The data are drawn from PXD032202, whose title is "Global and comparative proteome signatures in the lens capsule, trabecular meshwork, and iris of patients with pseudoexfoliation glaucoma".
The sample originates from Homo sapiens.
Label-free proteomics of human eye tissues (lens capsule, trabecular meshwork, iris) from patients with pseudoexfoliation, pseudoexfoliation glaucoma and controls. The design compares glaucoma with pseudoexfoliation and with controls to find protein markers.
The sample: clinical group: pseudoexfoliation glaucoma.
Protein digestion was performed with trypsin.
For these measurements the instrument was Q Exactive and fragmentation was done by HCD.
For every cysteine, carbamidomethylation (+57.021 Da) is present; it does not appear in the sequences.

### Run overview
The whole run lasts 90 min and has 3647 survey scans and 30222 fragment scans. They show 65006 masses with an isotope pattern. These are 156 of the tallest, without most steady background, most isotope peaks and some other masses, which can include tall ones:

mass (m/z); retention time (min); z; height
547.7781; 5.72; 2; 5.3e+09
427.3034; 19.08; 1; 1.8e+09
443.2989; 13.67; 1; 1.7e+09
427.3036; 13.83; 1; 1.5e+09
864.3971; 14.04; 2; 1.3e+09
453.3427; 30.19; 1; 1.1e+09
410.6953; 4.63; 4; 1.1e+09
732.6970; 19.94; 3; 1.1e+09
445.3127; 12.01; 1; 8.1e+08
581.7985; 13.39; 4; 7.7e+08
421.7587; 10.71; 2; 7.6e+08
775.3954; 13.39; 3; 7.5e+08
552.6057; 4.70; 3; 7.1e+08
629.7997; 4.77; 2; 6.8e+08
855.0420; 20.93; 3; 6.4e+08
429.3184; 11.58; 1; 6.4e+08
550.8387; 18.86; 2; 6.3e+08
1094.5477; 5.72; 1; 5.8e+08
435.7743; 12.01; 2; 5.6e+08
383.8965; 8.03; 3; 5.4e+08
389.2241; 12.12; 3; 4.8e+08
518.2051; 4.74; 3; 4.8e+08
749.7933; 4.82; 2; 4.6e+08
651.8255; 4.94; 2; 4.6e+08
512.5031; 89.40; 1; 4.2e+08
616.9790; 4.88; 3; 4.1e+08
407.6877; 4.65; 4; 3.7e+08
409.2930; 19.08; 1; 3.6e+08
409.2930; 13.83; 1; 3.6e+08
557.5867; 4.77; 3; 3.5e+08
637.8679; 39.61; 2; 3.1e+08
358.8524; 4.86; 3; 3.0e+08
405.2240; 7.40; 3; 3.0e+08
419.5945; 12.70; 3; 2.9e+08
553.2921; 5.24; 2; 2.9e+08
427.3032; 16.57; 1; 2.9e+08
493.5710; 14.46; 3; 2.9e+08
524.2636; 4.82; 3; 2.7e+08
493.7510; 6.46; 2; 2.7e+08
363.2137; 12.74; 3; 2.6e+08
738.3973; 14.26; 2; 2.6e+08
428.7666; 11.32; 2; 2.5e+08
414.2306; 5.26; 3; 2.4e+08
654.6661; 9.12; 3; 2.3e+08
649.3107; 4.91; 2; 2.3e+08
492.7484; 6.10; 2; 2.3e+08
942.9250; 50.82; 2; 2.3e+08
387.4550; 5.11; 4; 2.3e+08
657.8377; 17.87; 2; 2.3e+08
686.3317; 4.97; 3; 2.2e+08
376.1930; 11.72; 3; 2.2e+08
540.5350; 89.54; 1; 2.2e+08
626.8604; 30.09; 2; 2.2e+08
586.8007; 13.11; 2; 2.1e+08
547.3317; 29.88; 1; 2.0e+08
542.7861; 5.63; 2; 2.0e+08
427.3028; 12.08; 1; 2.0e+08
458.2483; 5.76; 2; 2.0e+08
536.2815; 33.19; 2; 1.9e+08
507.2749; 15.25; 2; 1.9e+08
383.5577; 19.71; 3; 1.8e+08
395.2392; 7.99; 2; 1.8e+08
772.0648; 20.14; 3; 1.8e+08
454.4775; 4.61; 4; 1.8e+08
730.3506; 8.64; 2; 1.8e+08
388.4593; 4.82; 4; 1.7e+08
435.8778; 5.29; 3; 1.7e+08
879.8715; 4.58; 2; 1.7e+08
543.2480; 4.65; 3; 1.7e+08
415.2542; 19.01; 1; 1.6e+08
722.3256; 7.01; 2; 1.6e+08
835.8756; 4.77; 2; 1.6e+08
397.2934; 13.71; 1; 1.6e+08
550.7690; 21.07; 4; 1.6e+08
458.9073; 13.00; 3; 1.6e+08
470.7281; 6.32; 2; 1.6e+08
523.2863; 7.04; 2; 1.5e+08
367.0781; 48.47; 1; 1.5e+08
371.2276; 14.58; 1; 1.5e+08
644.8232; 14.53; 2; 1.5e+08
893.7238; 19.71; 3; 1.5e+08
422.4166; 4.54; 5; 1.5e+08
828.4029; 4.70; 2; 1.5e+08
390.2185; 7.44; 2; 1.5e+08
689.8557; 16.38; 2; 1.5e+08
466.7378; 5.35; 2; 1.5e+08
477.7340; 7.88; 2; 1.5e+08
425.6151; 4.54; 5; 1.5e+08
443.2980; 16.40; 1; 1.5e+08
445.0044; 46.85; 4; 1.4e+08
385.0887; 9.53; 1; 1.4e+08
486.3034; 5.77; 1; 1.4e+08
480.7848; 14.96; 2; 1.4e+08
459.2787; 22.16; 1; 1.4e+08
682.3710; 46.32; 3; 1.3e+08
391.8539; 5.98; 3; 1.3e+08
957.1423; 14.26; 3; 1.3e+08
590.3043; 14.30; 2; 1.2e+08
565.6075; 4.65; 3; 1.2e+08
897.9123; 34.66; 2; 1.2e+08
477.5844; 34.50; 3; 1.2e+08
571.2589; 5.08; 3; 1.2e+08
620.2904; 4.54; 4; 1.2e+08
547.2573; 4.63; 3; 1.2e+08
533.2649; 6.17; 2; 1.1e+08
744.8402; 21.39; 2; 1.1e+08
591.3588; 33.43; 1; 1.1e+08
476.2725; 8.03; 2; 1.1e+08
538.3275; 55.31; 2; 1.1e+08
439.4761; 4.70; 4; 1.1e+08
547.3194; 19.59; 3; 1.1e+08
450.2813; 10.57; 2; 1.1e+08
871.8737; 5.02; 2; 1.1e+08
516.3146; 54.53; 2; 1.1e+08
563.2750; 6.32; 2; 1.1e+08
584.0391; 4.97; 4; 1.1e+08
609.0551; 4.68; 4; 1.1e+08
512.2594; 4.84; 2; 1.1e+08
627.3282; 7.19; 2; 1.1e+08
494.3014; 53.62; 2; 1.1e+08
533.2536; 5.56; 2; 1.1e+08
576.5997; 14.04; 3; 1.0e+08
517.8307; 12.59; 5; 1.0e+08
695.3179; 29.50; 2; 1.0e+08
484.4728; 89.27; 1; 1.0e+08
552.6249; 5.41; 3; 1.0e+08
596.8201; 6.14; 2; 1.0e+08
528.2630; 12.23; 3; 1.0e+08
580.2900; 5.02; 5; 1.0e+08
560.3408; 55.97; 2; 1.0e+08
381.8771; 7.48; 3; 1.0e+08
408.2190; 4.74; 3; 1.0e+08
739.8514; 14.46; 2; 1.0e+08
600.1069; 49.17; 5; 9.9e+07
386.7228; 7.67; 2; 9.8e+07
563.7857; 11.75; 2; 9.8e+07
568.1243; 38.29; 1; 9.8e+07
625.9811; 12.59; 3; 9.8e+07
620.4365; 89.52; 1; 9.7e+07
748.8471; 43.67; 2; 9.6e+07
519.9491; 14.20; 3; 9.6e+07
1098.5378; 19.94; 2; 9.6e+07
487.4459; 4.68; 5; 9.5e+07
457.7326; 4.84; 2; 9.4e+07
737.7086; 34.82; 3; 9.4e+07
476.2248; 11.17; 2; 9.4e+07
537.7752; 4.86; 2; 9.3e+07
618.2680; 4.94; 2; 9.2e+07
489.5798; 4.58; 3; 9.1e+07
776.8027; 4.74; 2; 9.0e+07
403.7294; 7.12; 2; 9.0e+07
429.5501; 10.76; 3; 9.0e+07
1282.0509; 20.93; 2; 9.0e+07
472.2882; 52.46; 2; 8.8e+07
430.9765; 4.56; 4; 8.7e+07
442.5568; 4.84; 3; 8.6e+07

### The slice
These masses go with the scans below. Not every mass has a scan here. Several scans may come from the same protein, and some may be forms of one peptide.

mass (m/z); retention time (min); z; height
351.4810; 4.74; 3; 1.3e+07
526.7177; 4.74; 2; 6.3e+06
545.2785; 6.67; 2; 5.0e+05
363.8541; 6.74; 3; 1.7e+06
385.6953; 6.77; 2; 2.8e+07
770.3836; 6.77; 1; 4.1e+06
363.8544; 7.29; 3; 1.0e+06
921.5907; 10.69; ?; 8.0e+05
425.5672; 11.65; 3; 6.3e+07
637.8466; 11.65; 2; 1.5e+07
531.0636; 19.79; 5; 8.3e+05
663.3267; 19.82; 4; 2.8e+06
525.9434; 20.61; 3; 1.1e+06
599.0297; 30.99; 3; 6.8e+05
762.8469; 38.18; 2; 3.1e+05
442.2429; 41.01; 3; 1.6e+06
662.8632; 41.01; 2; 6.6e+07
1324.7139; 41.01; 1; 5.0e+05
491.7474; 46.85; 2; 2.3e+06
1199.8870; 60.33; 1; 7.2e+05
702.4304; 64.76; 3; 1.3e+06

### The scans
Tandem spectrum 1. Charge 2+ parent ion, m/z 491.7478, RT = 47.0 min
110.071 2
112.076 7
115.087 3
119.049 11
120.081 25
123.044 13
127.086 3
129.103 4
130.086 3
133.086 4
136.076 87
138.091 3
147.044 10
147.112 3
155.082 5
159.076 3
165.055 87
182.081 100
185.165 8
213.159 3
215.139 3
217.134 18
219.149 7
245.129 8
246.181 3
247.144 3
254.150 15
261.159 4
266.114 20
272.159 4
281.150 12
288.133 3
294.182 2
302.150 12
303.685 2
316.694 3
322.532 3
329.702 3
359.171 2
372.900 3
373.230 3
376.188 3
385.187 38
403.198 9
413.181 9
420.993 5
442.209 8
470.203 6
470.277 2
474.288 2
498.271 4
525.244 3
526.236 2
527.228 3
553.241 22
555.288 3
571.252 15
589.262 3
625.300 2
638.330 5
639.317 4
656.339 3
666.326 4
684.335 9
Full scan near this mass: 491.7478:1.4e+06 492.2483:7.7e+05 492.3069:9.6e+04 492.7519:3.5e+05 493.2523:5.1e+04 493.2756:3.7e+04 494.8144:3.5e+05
Putative peptide: EGPFGTLVY
Confidence in the match: 0.70
Protein: Metalloproteinase inhibitor 3 (TIMP3, P35625), if the peptide is right
Fragment ions: immonium F (120.081), internal GP-CO (127.086), immonium Y (136.076), internal GP (155.082), a2 (159.076), y1 (182.081), internal LV-CO (185.165), internal LV (213.159), internal TL (215.139), internal PF-CO (217.134), internal PF (245.129), internal GTL-H2O (254.150), b3-H2O (266.114), internal GTL (272.159), y2 (281.150), internal GPF (302.150), internal GPFG (359.171), internal PFGT (403.198), b4-H2O (413.181), b5-H2O (470.203), b6-H2O (571.252), b6 (589.262), b7-H2O (684.335)

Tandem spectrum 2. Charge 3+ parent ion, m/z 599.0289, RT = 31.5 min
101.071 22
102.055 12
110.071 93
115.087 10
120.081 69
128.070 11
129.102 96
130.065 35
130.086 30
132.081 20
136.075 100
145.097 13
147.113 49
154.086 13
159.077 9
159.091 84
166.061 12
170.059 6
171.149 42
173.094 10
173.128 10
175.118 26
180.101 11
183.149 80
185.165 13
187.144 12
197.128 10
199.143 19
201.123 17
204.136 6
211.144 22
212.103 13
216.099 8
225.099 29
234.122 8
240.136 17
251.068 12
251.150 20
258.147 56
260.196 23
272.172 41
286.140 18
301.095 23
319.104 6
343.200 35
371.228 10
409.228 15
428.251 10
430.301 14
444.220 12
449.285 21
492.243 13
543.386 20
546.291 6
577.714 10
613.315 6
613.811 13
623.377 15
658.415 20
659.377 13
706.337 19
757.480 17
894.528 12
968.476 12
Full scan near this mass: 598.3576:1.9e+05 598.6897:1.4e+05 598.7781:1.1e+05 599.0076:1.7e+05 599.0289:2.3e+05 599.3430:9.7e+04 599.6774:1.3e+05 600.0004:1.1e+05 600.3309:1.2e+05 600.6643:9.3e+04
Putative peptide: KLVKEGPFGTLVYTIK at M+2
Confidence in the match: 0.70
Protein: Metalloproteinase inhibitor 3 (TIMP3, P35625), if the peptide is right
Fragment ions: immonium E (102.055), immonium F (120.081), y1-H2O (129.102), y1-NH3 (130.086), immonium Y (136.075), y1 (147.113), y2 (260.196), y5 (623.377), y8 (894.528)

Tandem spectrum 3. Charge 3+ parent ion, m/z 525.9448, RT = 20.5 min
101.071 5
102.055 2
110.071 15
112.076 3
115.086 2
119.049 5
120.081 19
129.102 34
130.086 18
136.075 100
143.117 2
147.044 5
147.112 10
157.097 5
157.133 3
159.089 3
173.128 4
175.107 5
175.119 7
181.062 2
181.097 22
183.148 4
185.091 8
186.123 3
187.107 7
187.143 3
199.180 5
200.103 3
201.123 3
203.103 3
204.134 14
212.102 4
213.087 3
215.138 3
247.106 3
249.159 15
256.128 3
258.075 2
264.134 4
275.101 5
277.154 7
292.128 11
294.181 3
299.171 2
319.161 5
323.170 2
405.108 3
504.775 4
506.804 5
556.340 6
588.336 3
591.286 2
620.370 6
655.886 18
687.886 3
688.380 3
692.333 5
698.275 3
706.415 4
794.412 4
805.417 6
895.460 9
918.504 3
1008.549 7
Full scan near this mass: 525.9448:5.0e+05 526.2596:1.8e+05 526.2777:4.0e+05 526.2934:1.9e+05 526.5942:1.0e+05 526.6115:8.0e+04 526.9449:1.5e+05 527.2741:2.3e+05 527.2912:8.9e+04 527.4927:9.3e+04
Putative peptide: YQYLLTGRVYDGK
Confidence in the match: 0.99
Protein: Metalloproteinase inhibitor 3 (TIMP3, P35625)
Fragment ions: immonium Q (101.071), y1-H2O (129.102), y1-NH3 (130.086), immonium Y (136.075), y1 (147.112), y2-H2O (186.123), y2-NH3 (187.107), internal LT-CO (187.143), y2 (204.134), internal LT (215.138), internal YL-CO (249.159), a2 (264.134), b2-NH3 (275.101), internal YL (277.154), b2 (292.128), y3 (319.161), y9(2+) (504.775), y7 (794.412), y8 (895.460), y9 (1008.549)

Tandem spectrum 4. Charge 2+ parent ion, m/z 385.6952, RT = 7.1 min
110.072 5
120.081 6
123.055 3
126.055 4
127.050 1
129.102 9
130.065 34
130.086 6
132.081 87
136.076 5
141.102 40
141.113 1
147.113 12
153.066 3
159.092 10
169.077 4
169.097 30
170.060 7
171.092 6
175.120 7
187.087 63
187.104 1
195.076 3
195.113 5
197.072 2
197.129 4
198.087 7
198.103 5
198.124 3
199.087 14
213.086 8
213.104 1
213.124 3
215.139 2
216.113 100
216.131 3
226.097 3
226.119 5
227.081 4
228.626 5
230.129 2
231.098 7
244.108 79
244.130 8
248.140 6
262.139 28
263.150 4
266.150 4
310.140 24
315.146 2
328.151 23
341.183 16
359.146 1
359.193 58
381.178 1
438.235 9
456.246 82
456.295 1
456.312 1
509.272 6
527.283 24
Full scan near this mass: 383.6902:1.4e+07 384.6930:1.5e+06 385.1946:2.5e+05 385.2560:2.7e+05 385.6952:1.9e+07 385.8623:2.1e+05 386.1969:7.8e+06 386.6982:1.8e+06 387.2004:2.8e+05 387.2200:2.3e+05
Putative peptide: GWAPPDK
Confidence in the match: 0.98
Protein: Metalloproteinase inhibitor 3 (TIMP3, P35625)
Fragment ions: y1-H2O (129.102), y1-NH3 (130.086), internal AP-CO (141.102), y1 (147.113), immonium W (159.092), internal AP (169.097), internal PP (195.113), internal PD (213.086), a2 (216.113), b2-H2O (226.097), y4(2+) (228.626), b2 (244.108), y2-H2O (244.130), y2 (262.139), internal APP (266.150), internal PPD (310.140), b3 (315.146), y3-H2O (341.183), y3 (359.193), internal APPD (381.178), y4-H2O (438.235), y4 (456.246), y5-H2O (509.272), y5 (527.283)

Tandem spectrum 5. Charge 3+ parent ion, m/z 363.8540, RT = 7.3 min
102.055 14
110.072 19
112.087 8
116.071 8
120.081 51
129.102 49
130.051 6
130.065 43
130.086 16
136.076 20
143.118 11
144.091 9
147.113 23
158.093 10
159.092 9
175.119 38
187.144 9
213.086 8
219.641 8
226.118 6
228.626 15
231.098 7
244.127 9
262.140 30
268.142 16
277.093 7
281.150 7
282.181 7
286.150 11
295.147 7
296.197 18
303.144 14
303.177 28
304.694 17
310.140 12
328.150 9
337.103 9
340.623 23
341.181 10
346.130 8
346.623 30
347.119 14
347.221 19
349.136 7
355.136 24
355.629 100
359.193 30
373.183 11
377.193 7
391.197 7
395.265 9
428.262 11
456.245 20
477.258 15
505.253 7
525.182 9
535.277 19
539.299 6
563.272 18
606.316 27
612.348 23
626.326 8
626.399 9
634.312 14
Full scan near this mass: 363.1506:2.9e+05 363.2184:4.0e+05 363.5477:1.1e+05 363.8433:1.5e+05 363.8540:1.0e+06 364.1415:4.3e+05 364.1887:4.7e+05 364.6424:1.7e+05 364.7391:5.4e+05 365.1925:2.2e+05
Compared with scan 4, the neutral mass is about 319.16 Da heavier. The peaks in common include scan 4's y1, y2, y3, y4 and y4(2+). Shifted by that mass: scan 4's b2 to 563.272 (b4 here), b3 to 634.312 (b5 here).
Putative peptide: YRGWAPPDK
Confidence in the match: 0.99
Protein: Metalloproteinase inhibitor 3 (TIMP3, P35625)
Fragment ions: immonium R-NH3 (112.087), y1-H2O (129.102), y1-NH3 (130.086), immonium Y (136.076), y1 (147.113), immonium W (159.092), y4(2+) (228.626), y2-H2O (244.127), y2 (262.140), b2-NH3 (303.144), internal PPD (310.140), y3-H2O (341.181), y3 (359.193), b3 (377.193), y4 (456.245), a4 (535.277), b4 (563.272), a5 (606.316), b5 (634.312)

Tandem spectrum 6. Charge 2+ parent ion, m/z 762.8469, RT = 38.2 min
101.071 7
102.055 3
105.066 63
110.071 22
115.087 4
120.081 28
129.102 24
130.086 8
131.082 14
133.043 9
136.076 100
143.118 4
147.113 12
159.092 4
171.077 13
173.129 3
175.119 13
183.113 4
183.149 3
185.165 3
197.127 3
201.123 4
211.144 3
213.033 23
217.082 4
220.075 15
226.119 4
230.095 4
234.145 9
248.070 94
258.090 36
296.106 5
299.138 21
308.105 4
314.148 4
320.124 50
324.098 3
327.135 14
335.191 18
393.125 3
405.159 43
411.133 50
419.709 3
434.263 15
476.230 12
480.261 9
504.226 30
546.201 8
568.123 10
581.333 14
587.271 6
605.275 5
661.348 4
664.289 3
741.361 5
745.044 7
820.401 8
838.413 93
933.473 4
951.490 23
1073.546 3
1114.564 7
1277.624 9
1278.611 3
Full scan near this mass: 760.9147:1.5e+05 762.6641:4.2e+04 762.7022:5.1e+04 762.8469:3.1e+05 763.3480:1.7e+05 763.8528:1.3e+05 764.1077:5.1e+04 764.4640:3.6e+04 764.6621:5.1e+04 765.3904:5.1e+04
Putative peptide: SCYYLPCFVTSK
Confidence in the match: 0.99
Protein: Metalloproteinase inhibitor 3 (TIMP3, P35625)
Fragment ions: immonium F (120.081), y1-H2O (129.102), y1-NH3 (130.086), immonium C(cam) (133.043), immonium Y (136.076), y1 (147.113), internal VT-CO (173.129), internal VT-H2O (183.113), internal LP-CO (183.149), internal VT (201.123), internal LP (211.144), a2 (220.075), internal PC-CO (230.095), y2 (234.145), b2 (248.070), internal PC (258.090), internal YY-CO (299.138), internal CF (308.105), internal YY (327.135), y3 (335.191), b3-H2O (393.125), internal PCF (405.159), b3 (411.133), y7(2+) (419.709), y4 (434.263), internal PCFV (504.226), y5 (581.333), internal PCFVT (605.275), y6 (741.361), y7-H2O (820.401), y7 (838.413), y8 (951.490), y9 (1114.564), y10 (1277.624)

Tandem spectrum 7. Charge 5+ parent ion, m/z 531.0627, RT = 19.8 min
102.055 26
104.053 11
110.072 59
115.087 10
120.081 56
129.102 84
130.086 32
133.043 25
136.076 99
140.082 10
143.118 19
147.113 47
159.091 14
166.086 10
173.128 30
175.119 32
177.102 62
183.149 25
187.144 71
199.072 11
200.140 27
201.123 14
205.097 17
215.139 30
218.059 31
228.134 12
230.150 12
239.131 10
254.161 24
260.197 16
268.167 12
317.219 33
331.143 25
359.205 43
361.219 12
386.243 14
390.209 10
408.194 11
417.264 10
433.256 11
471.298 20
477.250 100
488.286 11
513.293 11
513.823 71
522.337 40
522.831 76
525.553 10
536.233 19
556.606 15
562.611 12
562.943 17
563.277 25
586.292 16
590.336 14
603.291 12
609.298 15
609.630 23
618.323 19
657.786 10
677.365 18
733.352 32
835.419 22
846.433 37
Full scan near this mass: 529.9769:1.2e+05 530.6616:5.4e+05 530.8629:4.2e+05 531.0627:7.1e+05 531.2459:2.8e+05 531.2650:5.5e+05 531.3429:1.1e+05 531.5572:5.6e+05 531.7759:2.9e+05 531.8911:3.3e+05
Putative peptide: GFTKM[+15.9949]PHVQYIHTEASESLCGLK at M+2
Confidence in the match: 0.60
Next best: GFTKMP[+15.9949]HVQYIHTEASESLCGLK at M+2 0.35
These differ only in where the modification sits.
Protein: Metalloproteinase inhibitor 3 (TIMP3, P35625)
Fragment ions, taking the likeliest candidate: immonium E (102.055), immonium M (104.053), immonium H (110.072), immonium F (120.081), y1-H2O (129.102), y1-NH3 (130.086), immonium C(cam) (133.043), immonium Y (136.076), y1 (147.113), a2 (177.102), b2 (205.097), y4(2+) (239.131), y2 (260.197), y3 (317.219), internal LCG (331.143), b7(2+) (408.194), y4 (477.250), b14(3+) (562.611), b14(3+)+i (562.943), b14(3+)+2i (563.277), b15(3+) (586.292), y5 (590.336), b10(2+) (603.291), y6 (677.365)

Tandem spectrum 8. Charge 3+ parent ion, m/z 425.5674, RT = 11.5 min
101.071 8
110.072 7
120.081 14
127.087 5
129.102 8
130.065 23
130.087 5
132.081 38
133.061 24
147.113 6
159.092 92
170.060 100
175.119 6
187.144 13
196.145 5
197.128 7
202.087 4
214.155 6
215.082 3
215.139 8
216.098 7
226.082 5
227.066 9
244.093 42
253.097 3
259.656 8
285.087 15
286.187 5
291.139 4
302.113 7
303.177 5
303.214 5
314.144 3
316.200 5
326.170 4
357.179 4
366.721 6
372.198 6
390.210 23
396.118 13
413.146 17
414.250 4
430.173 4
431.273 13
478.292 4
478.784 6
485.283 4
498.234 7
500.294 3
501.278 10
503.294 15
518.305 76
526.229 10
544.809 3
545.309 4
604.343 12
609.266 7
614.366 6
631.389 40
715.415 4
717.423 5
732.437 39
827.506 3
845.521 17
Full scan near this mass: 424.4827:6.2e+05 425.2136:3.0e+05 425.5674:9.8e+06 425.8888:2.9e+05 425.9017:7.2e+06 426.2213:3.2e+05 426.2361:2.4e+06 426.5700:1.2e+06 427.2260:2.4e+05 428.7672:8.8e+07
Putative peptide: WDQLTLSQRK
Confidence in the match: 0.99
Protein: Metalloproteinase inhibitor 3 (TIMP3, P35625)
Fragment ions: immonium Q (101.071), y1-H2O (129.102), y1-NH3 (130.087), y1 (147.113), immonium W (159.092), internal LT-CO (187.144), internal LT-H2O (197.128), internal LT (215.139), internal SQ (216.098), internal DQ (244.093), y4(2+) (259.656), y2-NH3 (286.187), b2 (302.113), y2 (303.214), y5(2+) (316.200), internal DQL (357.179), y6(2+) (366.721), internal SQR (372.198), b3-NH3 (413.146), y3-NH3 (414.250), b3 (430.173), y3 (431.273), y8-H2O(2+) (478.292), y8-NH3(2+) (478.784), internal LSQR (485.283), y4-H2O (500.294), y4-NH3 (501.278), y4 (518.305), b4-NH3 (526.229), y9(2+) (544.809), y9(2+)+i (545.309), y5-NH3 (614.366), y5 (631.389), y6-NH3 (715.415), y6 (732.437), y7-H2O (827.506), y7 (845.521)

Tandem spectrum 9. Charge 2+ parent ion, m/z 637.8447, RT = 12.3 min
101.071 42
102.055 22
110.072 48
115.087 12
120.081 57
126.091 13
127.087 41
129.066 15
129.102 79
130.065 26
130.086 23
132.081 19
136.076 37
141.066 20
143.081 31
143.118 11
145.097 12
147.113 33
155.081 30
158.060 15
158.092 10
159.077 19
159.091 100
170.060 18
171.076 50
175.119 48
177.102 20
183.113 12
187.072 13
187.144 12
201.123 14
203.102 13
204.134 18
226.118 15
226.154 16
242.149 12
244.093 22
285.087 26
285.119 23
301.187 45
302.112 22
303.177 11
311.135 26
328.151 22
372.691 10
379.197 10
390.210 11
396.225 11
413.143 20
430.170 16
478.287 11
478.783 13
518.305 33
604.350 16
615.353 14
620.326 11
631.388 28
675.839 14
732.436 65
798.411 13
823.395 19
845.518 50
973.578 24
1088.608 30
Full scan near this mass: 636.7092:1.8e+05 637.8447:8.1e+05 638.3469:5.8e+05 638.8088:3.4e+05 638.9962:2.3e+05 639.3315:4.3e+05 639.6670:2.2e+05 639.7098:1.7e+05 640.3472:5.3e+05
Same neutral mass as scan 8, in a different charge state. Shared peaks include that scan's b2, b3, y1, y4, y5, y6 and y7.
Putative peptide: WDQLTLSQRK
Confidence in the match: 0.99
Protein: Metalloproteinase inhibitor 3 (TIMP3, P35625)
Fragment ions: immonium Q (101.071), y1-H2O (129.102), y1-NH3 (130.086), y1 (147.113), immonium W (159.091), b2 (302.112), b3-NH3 (413.143), b3 (430.170), y8-H2O(2+) (478.287), y8-NH3(2+) (478.783), y4 (518.305), y5 (631.388), y6 (732.436), y7 (845.518), y8 (973.578), y9 (1088.608)

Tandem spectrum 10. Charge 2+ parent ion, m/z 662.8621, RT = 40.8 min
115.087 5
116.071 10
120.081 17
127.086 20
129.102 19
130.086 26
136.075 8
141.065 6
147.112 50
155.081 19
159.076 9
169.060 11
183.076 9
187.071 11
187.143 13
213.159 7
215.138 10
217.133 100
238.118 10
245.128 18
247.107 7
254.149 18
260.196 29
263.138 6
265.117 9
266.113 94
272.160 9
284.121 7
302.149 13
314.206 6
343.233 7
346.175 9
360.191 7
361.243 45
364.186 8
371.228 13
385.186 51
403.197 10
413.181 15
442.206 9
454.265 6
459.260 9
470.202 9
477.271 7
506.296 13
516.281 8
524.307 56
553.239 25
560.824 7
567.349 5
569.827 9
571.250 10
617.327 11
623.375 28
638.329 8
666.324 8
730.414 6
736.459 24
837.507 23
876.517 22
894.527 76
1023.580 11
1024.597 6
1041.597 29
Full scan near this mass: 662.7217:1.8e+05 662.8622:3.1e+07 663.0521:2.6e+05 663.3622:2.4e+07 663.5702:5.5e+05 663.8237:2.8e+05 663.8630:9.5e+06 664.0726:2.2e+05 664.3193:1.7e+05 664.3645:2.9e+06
Putative peptide: EGPFGTLVYTIK
Confidence in the match: 0.99
Protein: Metalloproteinase inhibitor 3 (TIMP3, P35625)
Fragment ions: immonium F (120.081), internal GP-CO (127.086), y1-H2O (129.102), y1-NH3 (130.086), immonium Y (136.075), y1 (147.112), internal GP (155.081), a2 (159.076), b2-H2O (169.060), b2 (187.071), internal TL-CO (187.143), internal LV (213.159), internal TL (215.138), internal PF-CO (217.133), internal PF (245.128), internal YT-H2O (247.107), internal GTL-H2O (254.149), y2 (260.196), internal VY (263.138), internal YT (265.117), b3-H2O (266.113), internal GTL (272.160), b3 (284.121), internal GPF (302.149), internal TLV (314.206), y3-H2O (343.233), internal VYT-H2O (346.175), y3 (361.243), internal VYT (364.186), internal GTLV (371.228), internal PFGT (403.197), b4-H2O (413.181), b5-H2O (470.202), internal TLVY (477.271), y4-H2O (506.296), internal PFGTL (516.281), y4 (524.307), y10-H2O(2+) (560.824), y10(2+) (569.827), b6-H2O (571.250), y5 (623.375), y6 (736.459), y7 (837.507), y8-H2O (876.517), y8 (894.527), y9-H2O (1023.580), y9 (1041.597)

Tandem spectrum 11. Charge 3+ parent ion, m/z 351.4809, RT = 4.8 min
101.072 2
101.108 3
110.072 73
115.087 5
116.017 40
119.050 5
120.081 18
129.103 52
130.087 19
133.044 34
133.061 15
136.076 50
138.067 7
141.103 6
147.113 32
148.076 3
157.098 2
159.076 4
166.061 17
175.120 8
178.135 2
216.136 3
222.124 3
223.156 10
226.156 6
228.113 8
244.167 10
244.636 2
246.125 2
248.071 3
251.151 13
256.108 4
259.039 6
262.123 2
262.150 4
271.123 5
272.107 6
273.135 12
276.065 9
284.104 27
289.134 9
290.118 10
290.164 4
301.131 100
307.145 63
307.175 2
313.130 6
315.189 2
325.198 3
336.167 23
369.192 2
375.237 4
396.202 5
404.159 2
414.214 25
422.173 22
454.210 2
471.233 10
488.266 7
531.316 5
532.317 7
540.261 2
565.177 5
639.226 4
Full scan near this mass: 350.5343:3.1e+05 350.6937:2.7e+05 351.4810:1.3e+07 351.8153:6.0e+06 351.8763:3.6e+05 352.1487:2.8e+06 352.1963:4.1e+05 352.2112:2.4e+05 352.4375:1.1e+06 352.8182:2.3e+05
Putative peptide: YHLGCN[+0.9840]CK
Confidence in the match: 0.99
Protein: Metalloproteinase inhibitor 3 (TIMP3, P35625)
Fragment ions: immonium K (101.108), immonium H (110.072), y1-H2O (129.103), y1-NH3 (130.087), immonium C(cam) (133.044), immonium Y (136.076), y1 (147.113), internal HL-CO (223.156), internal CN[+0.9840]-CO (248.071), internal HL (251.151), a2 (273.135), internal CN[+0.9840] (276.065), y2-H2O (289.134), y2-NH3 (290.118), b2 (301.131), y2 (307.145), b3-H2O (396.202), y3-H2O (404.159), b3 (414.214), y3 (422.173), b4 (471.233), y4-NH3 (565.177), y5 (639.226)

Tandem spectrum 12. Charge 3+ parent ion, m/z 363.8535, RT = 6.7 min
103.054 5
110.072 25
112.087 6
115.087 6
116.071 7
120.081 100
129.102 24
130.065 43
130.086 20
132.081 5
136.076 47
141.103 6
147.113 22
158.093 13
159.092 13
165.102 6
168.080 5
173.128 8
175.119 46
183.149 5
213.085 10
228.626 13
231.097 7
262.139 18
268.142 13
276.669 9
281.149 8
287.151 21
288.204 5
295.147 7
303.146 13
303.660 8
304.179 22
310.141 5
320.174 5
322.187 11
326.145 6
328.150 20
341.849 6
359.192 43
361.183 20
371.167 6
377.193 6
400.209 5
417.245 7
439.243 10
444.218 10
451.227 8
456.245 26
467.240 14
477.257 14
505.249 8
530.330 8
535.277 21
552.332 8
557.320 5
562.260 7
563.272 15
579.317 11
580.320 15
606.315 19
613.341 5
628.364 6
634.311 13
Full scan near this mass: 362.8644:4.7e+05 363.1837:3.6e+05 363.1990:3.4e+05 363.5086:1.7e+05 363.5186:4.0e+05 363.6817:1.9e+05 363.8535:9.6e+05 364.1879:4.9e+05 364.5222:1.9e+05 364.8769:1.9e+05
Same precursor as scan 5. Shared peaks include that scan's b3, b4, b5, y1, y2, y3, y4 and y4(2+).
Putative peptide: YRGWAPPDK
Confidence in the match: 0.99
Protein: Metalloproteinase inhibitor 3 (TIMP3, P35625)
Fragment ions: immonium R-NH3 (112.087), y1-H2O (129.102), y1-NH3 (130.086), immonium Y (136.076), y1 (147.113), immonium W (159.092), y4(2+) (228.626), y2 (262.139), b2-NH3 (303.146), internal PPD (310.141), b2 (320.174), y3 (359.192), b3 (377.193), internal RGW (400.209), y4 (456.245), a4 (535.277), b4 (563.272), a5 (606.315), b5 (634.311)

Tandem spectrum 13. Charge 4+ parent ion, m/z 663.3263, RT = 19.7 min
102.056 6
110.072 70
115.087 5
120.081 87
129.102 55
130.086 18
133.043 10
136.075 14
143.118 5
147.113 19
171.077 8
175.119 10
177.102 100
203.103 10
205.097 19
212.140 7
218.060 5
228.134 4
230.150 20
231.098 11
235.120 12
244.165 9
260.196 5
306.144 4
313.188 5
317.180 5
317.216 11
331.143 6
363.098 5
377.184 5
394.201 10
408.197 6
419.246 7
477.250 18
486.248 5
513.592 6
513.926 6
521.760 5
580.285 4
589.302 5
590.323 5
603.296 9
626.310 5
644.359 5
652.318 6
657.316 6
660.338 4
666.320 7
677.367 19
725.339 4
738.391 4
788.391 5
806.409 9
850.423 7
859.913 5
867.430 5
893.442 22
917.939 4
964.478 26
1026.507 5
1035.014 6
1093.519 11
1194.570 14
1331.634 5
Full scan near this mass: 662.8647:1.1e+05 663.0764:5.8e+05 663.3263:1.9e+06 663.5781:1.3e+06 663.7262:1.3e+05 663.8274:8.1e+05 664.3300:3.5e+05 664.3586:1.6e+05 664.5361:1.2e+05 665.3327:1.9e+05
Putative peptide: GFTKM[+15.9949]PHVQYIHTEASESLCGLK at M+1
Confidence in the match: 0.85
Next best: GFTKMP[+15.9949]HVQYIHTEASESLCGLK at M+1 0.15
These differ only in where the modification sits.
Protein: Metalloproteinase inhibitor 3 (TIMP3, P35625)
Fragment ions, taking the likeliest candidate: immonium E (102.056), immonium H (110.072), immonium F (120.081), y1-H2O (129.102), y1-NH3 (130.086), immonium C(cam) (133.043), immonium Y (136.075), y1 (147.113), a2 (177.102), internal TE-CO (203.103), b2 (205.097), internal TK-H2O (212.140), internal CG (218.060), internal VQ (228.134), internal TK (230.150), internal TE (231.098), internal PH (235.120), y2 (260.196), b3 (306.144), y3 (317.216), internal LCG (331.143), internal TKM[+15.9949] (377.184), b7(2+) (408.197), y4 (477.250), b9(2+) (521.760), b10(2+) (603.296), y12-H2O(2+) (657.316), y6-NH3 (660.338), y12(2+) (666.320), y6 (677.367), internal PHVQYI (738.391), y7-H2O (788.391), y7 (806.409), y15-NH3(2+) (859.913), y8 (893.442), y9 (964.478), y18-NH3(2+) (1026.507), y18(2+) (1035.014), y10 (1093.519), y11 (1194.570), y12 (1331.634)

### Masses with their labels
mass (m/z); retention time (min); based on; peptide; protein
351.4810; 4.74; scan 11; YHLGCN[+0.9840]CK; TIMP3
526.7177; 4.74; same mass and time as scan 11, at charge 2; YHLGCN[+0.9840]CK; TIMP3
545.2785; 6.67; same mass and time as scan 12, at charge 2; YRGWAPPDK; TIMP3
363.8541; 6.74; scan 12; YRGWAPPDK; TIMP3
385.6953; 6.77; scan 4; GWAPPDK; TIMP3
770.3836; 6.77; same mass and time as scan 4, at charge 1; GWAPPDK; TIMP3
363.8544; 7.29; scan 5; YRGWAPPDK; TIMP3
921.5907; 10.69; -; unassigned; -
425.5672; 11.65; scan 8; WDQLTLSQRK; TIMP3
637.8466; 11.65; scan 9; WDQLTLSQRK; TIMP3
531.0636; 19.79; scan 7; GFTKM[+15.9949]PHVQYIHTEASESLCGLK at M+2 (site uncertain); TIMP3
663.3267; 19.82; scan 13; GFTKM[+15.9949]PHVQYIHTEASESLCGLK at M+1 (site uncertain); TIMP3
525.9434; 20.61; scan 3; YQYLLTGRVYDGK; TIMP3
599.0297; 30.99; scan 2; KLVKEGPFGTLVYTIK at M+2 (uncertain); TIMP3, if the peptide is right
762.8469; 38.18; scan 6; SCYYLPCFVTSK; TIMP3
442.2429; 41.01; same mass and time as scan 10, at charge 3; EGPFGTLVYTIK; TIMP3
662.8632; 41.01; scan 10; EGPFGTLVYTIK; TIMP3
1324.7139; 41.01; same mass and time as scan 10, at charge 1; EGPFGTLVYTIK; TIMP3
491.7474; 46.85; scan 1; EGPFGTLVY (uncertain); TIMP3, if the peptide is right
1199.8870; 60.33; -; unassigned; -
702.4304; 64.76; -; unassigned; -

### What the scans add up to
- Scans 3, 4, 5, 6, 7, 8, 9, 10, 11, 12 and 13: 8 peptides of Metalloproteinase inhibitor 3 (TIMP3, P35625). These scans cover residues 54-65, 72-94, 100-112, 124-133, 139-146, 149-160 and 195-203 of its 211 residues. Scans 1 and 2 may belong here too.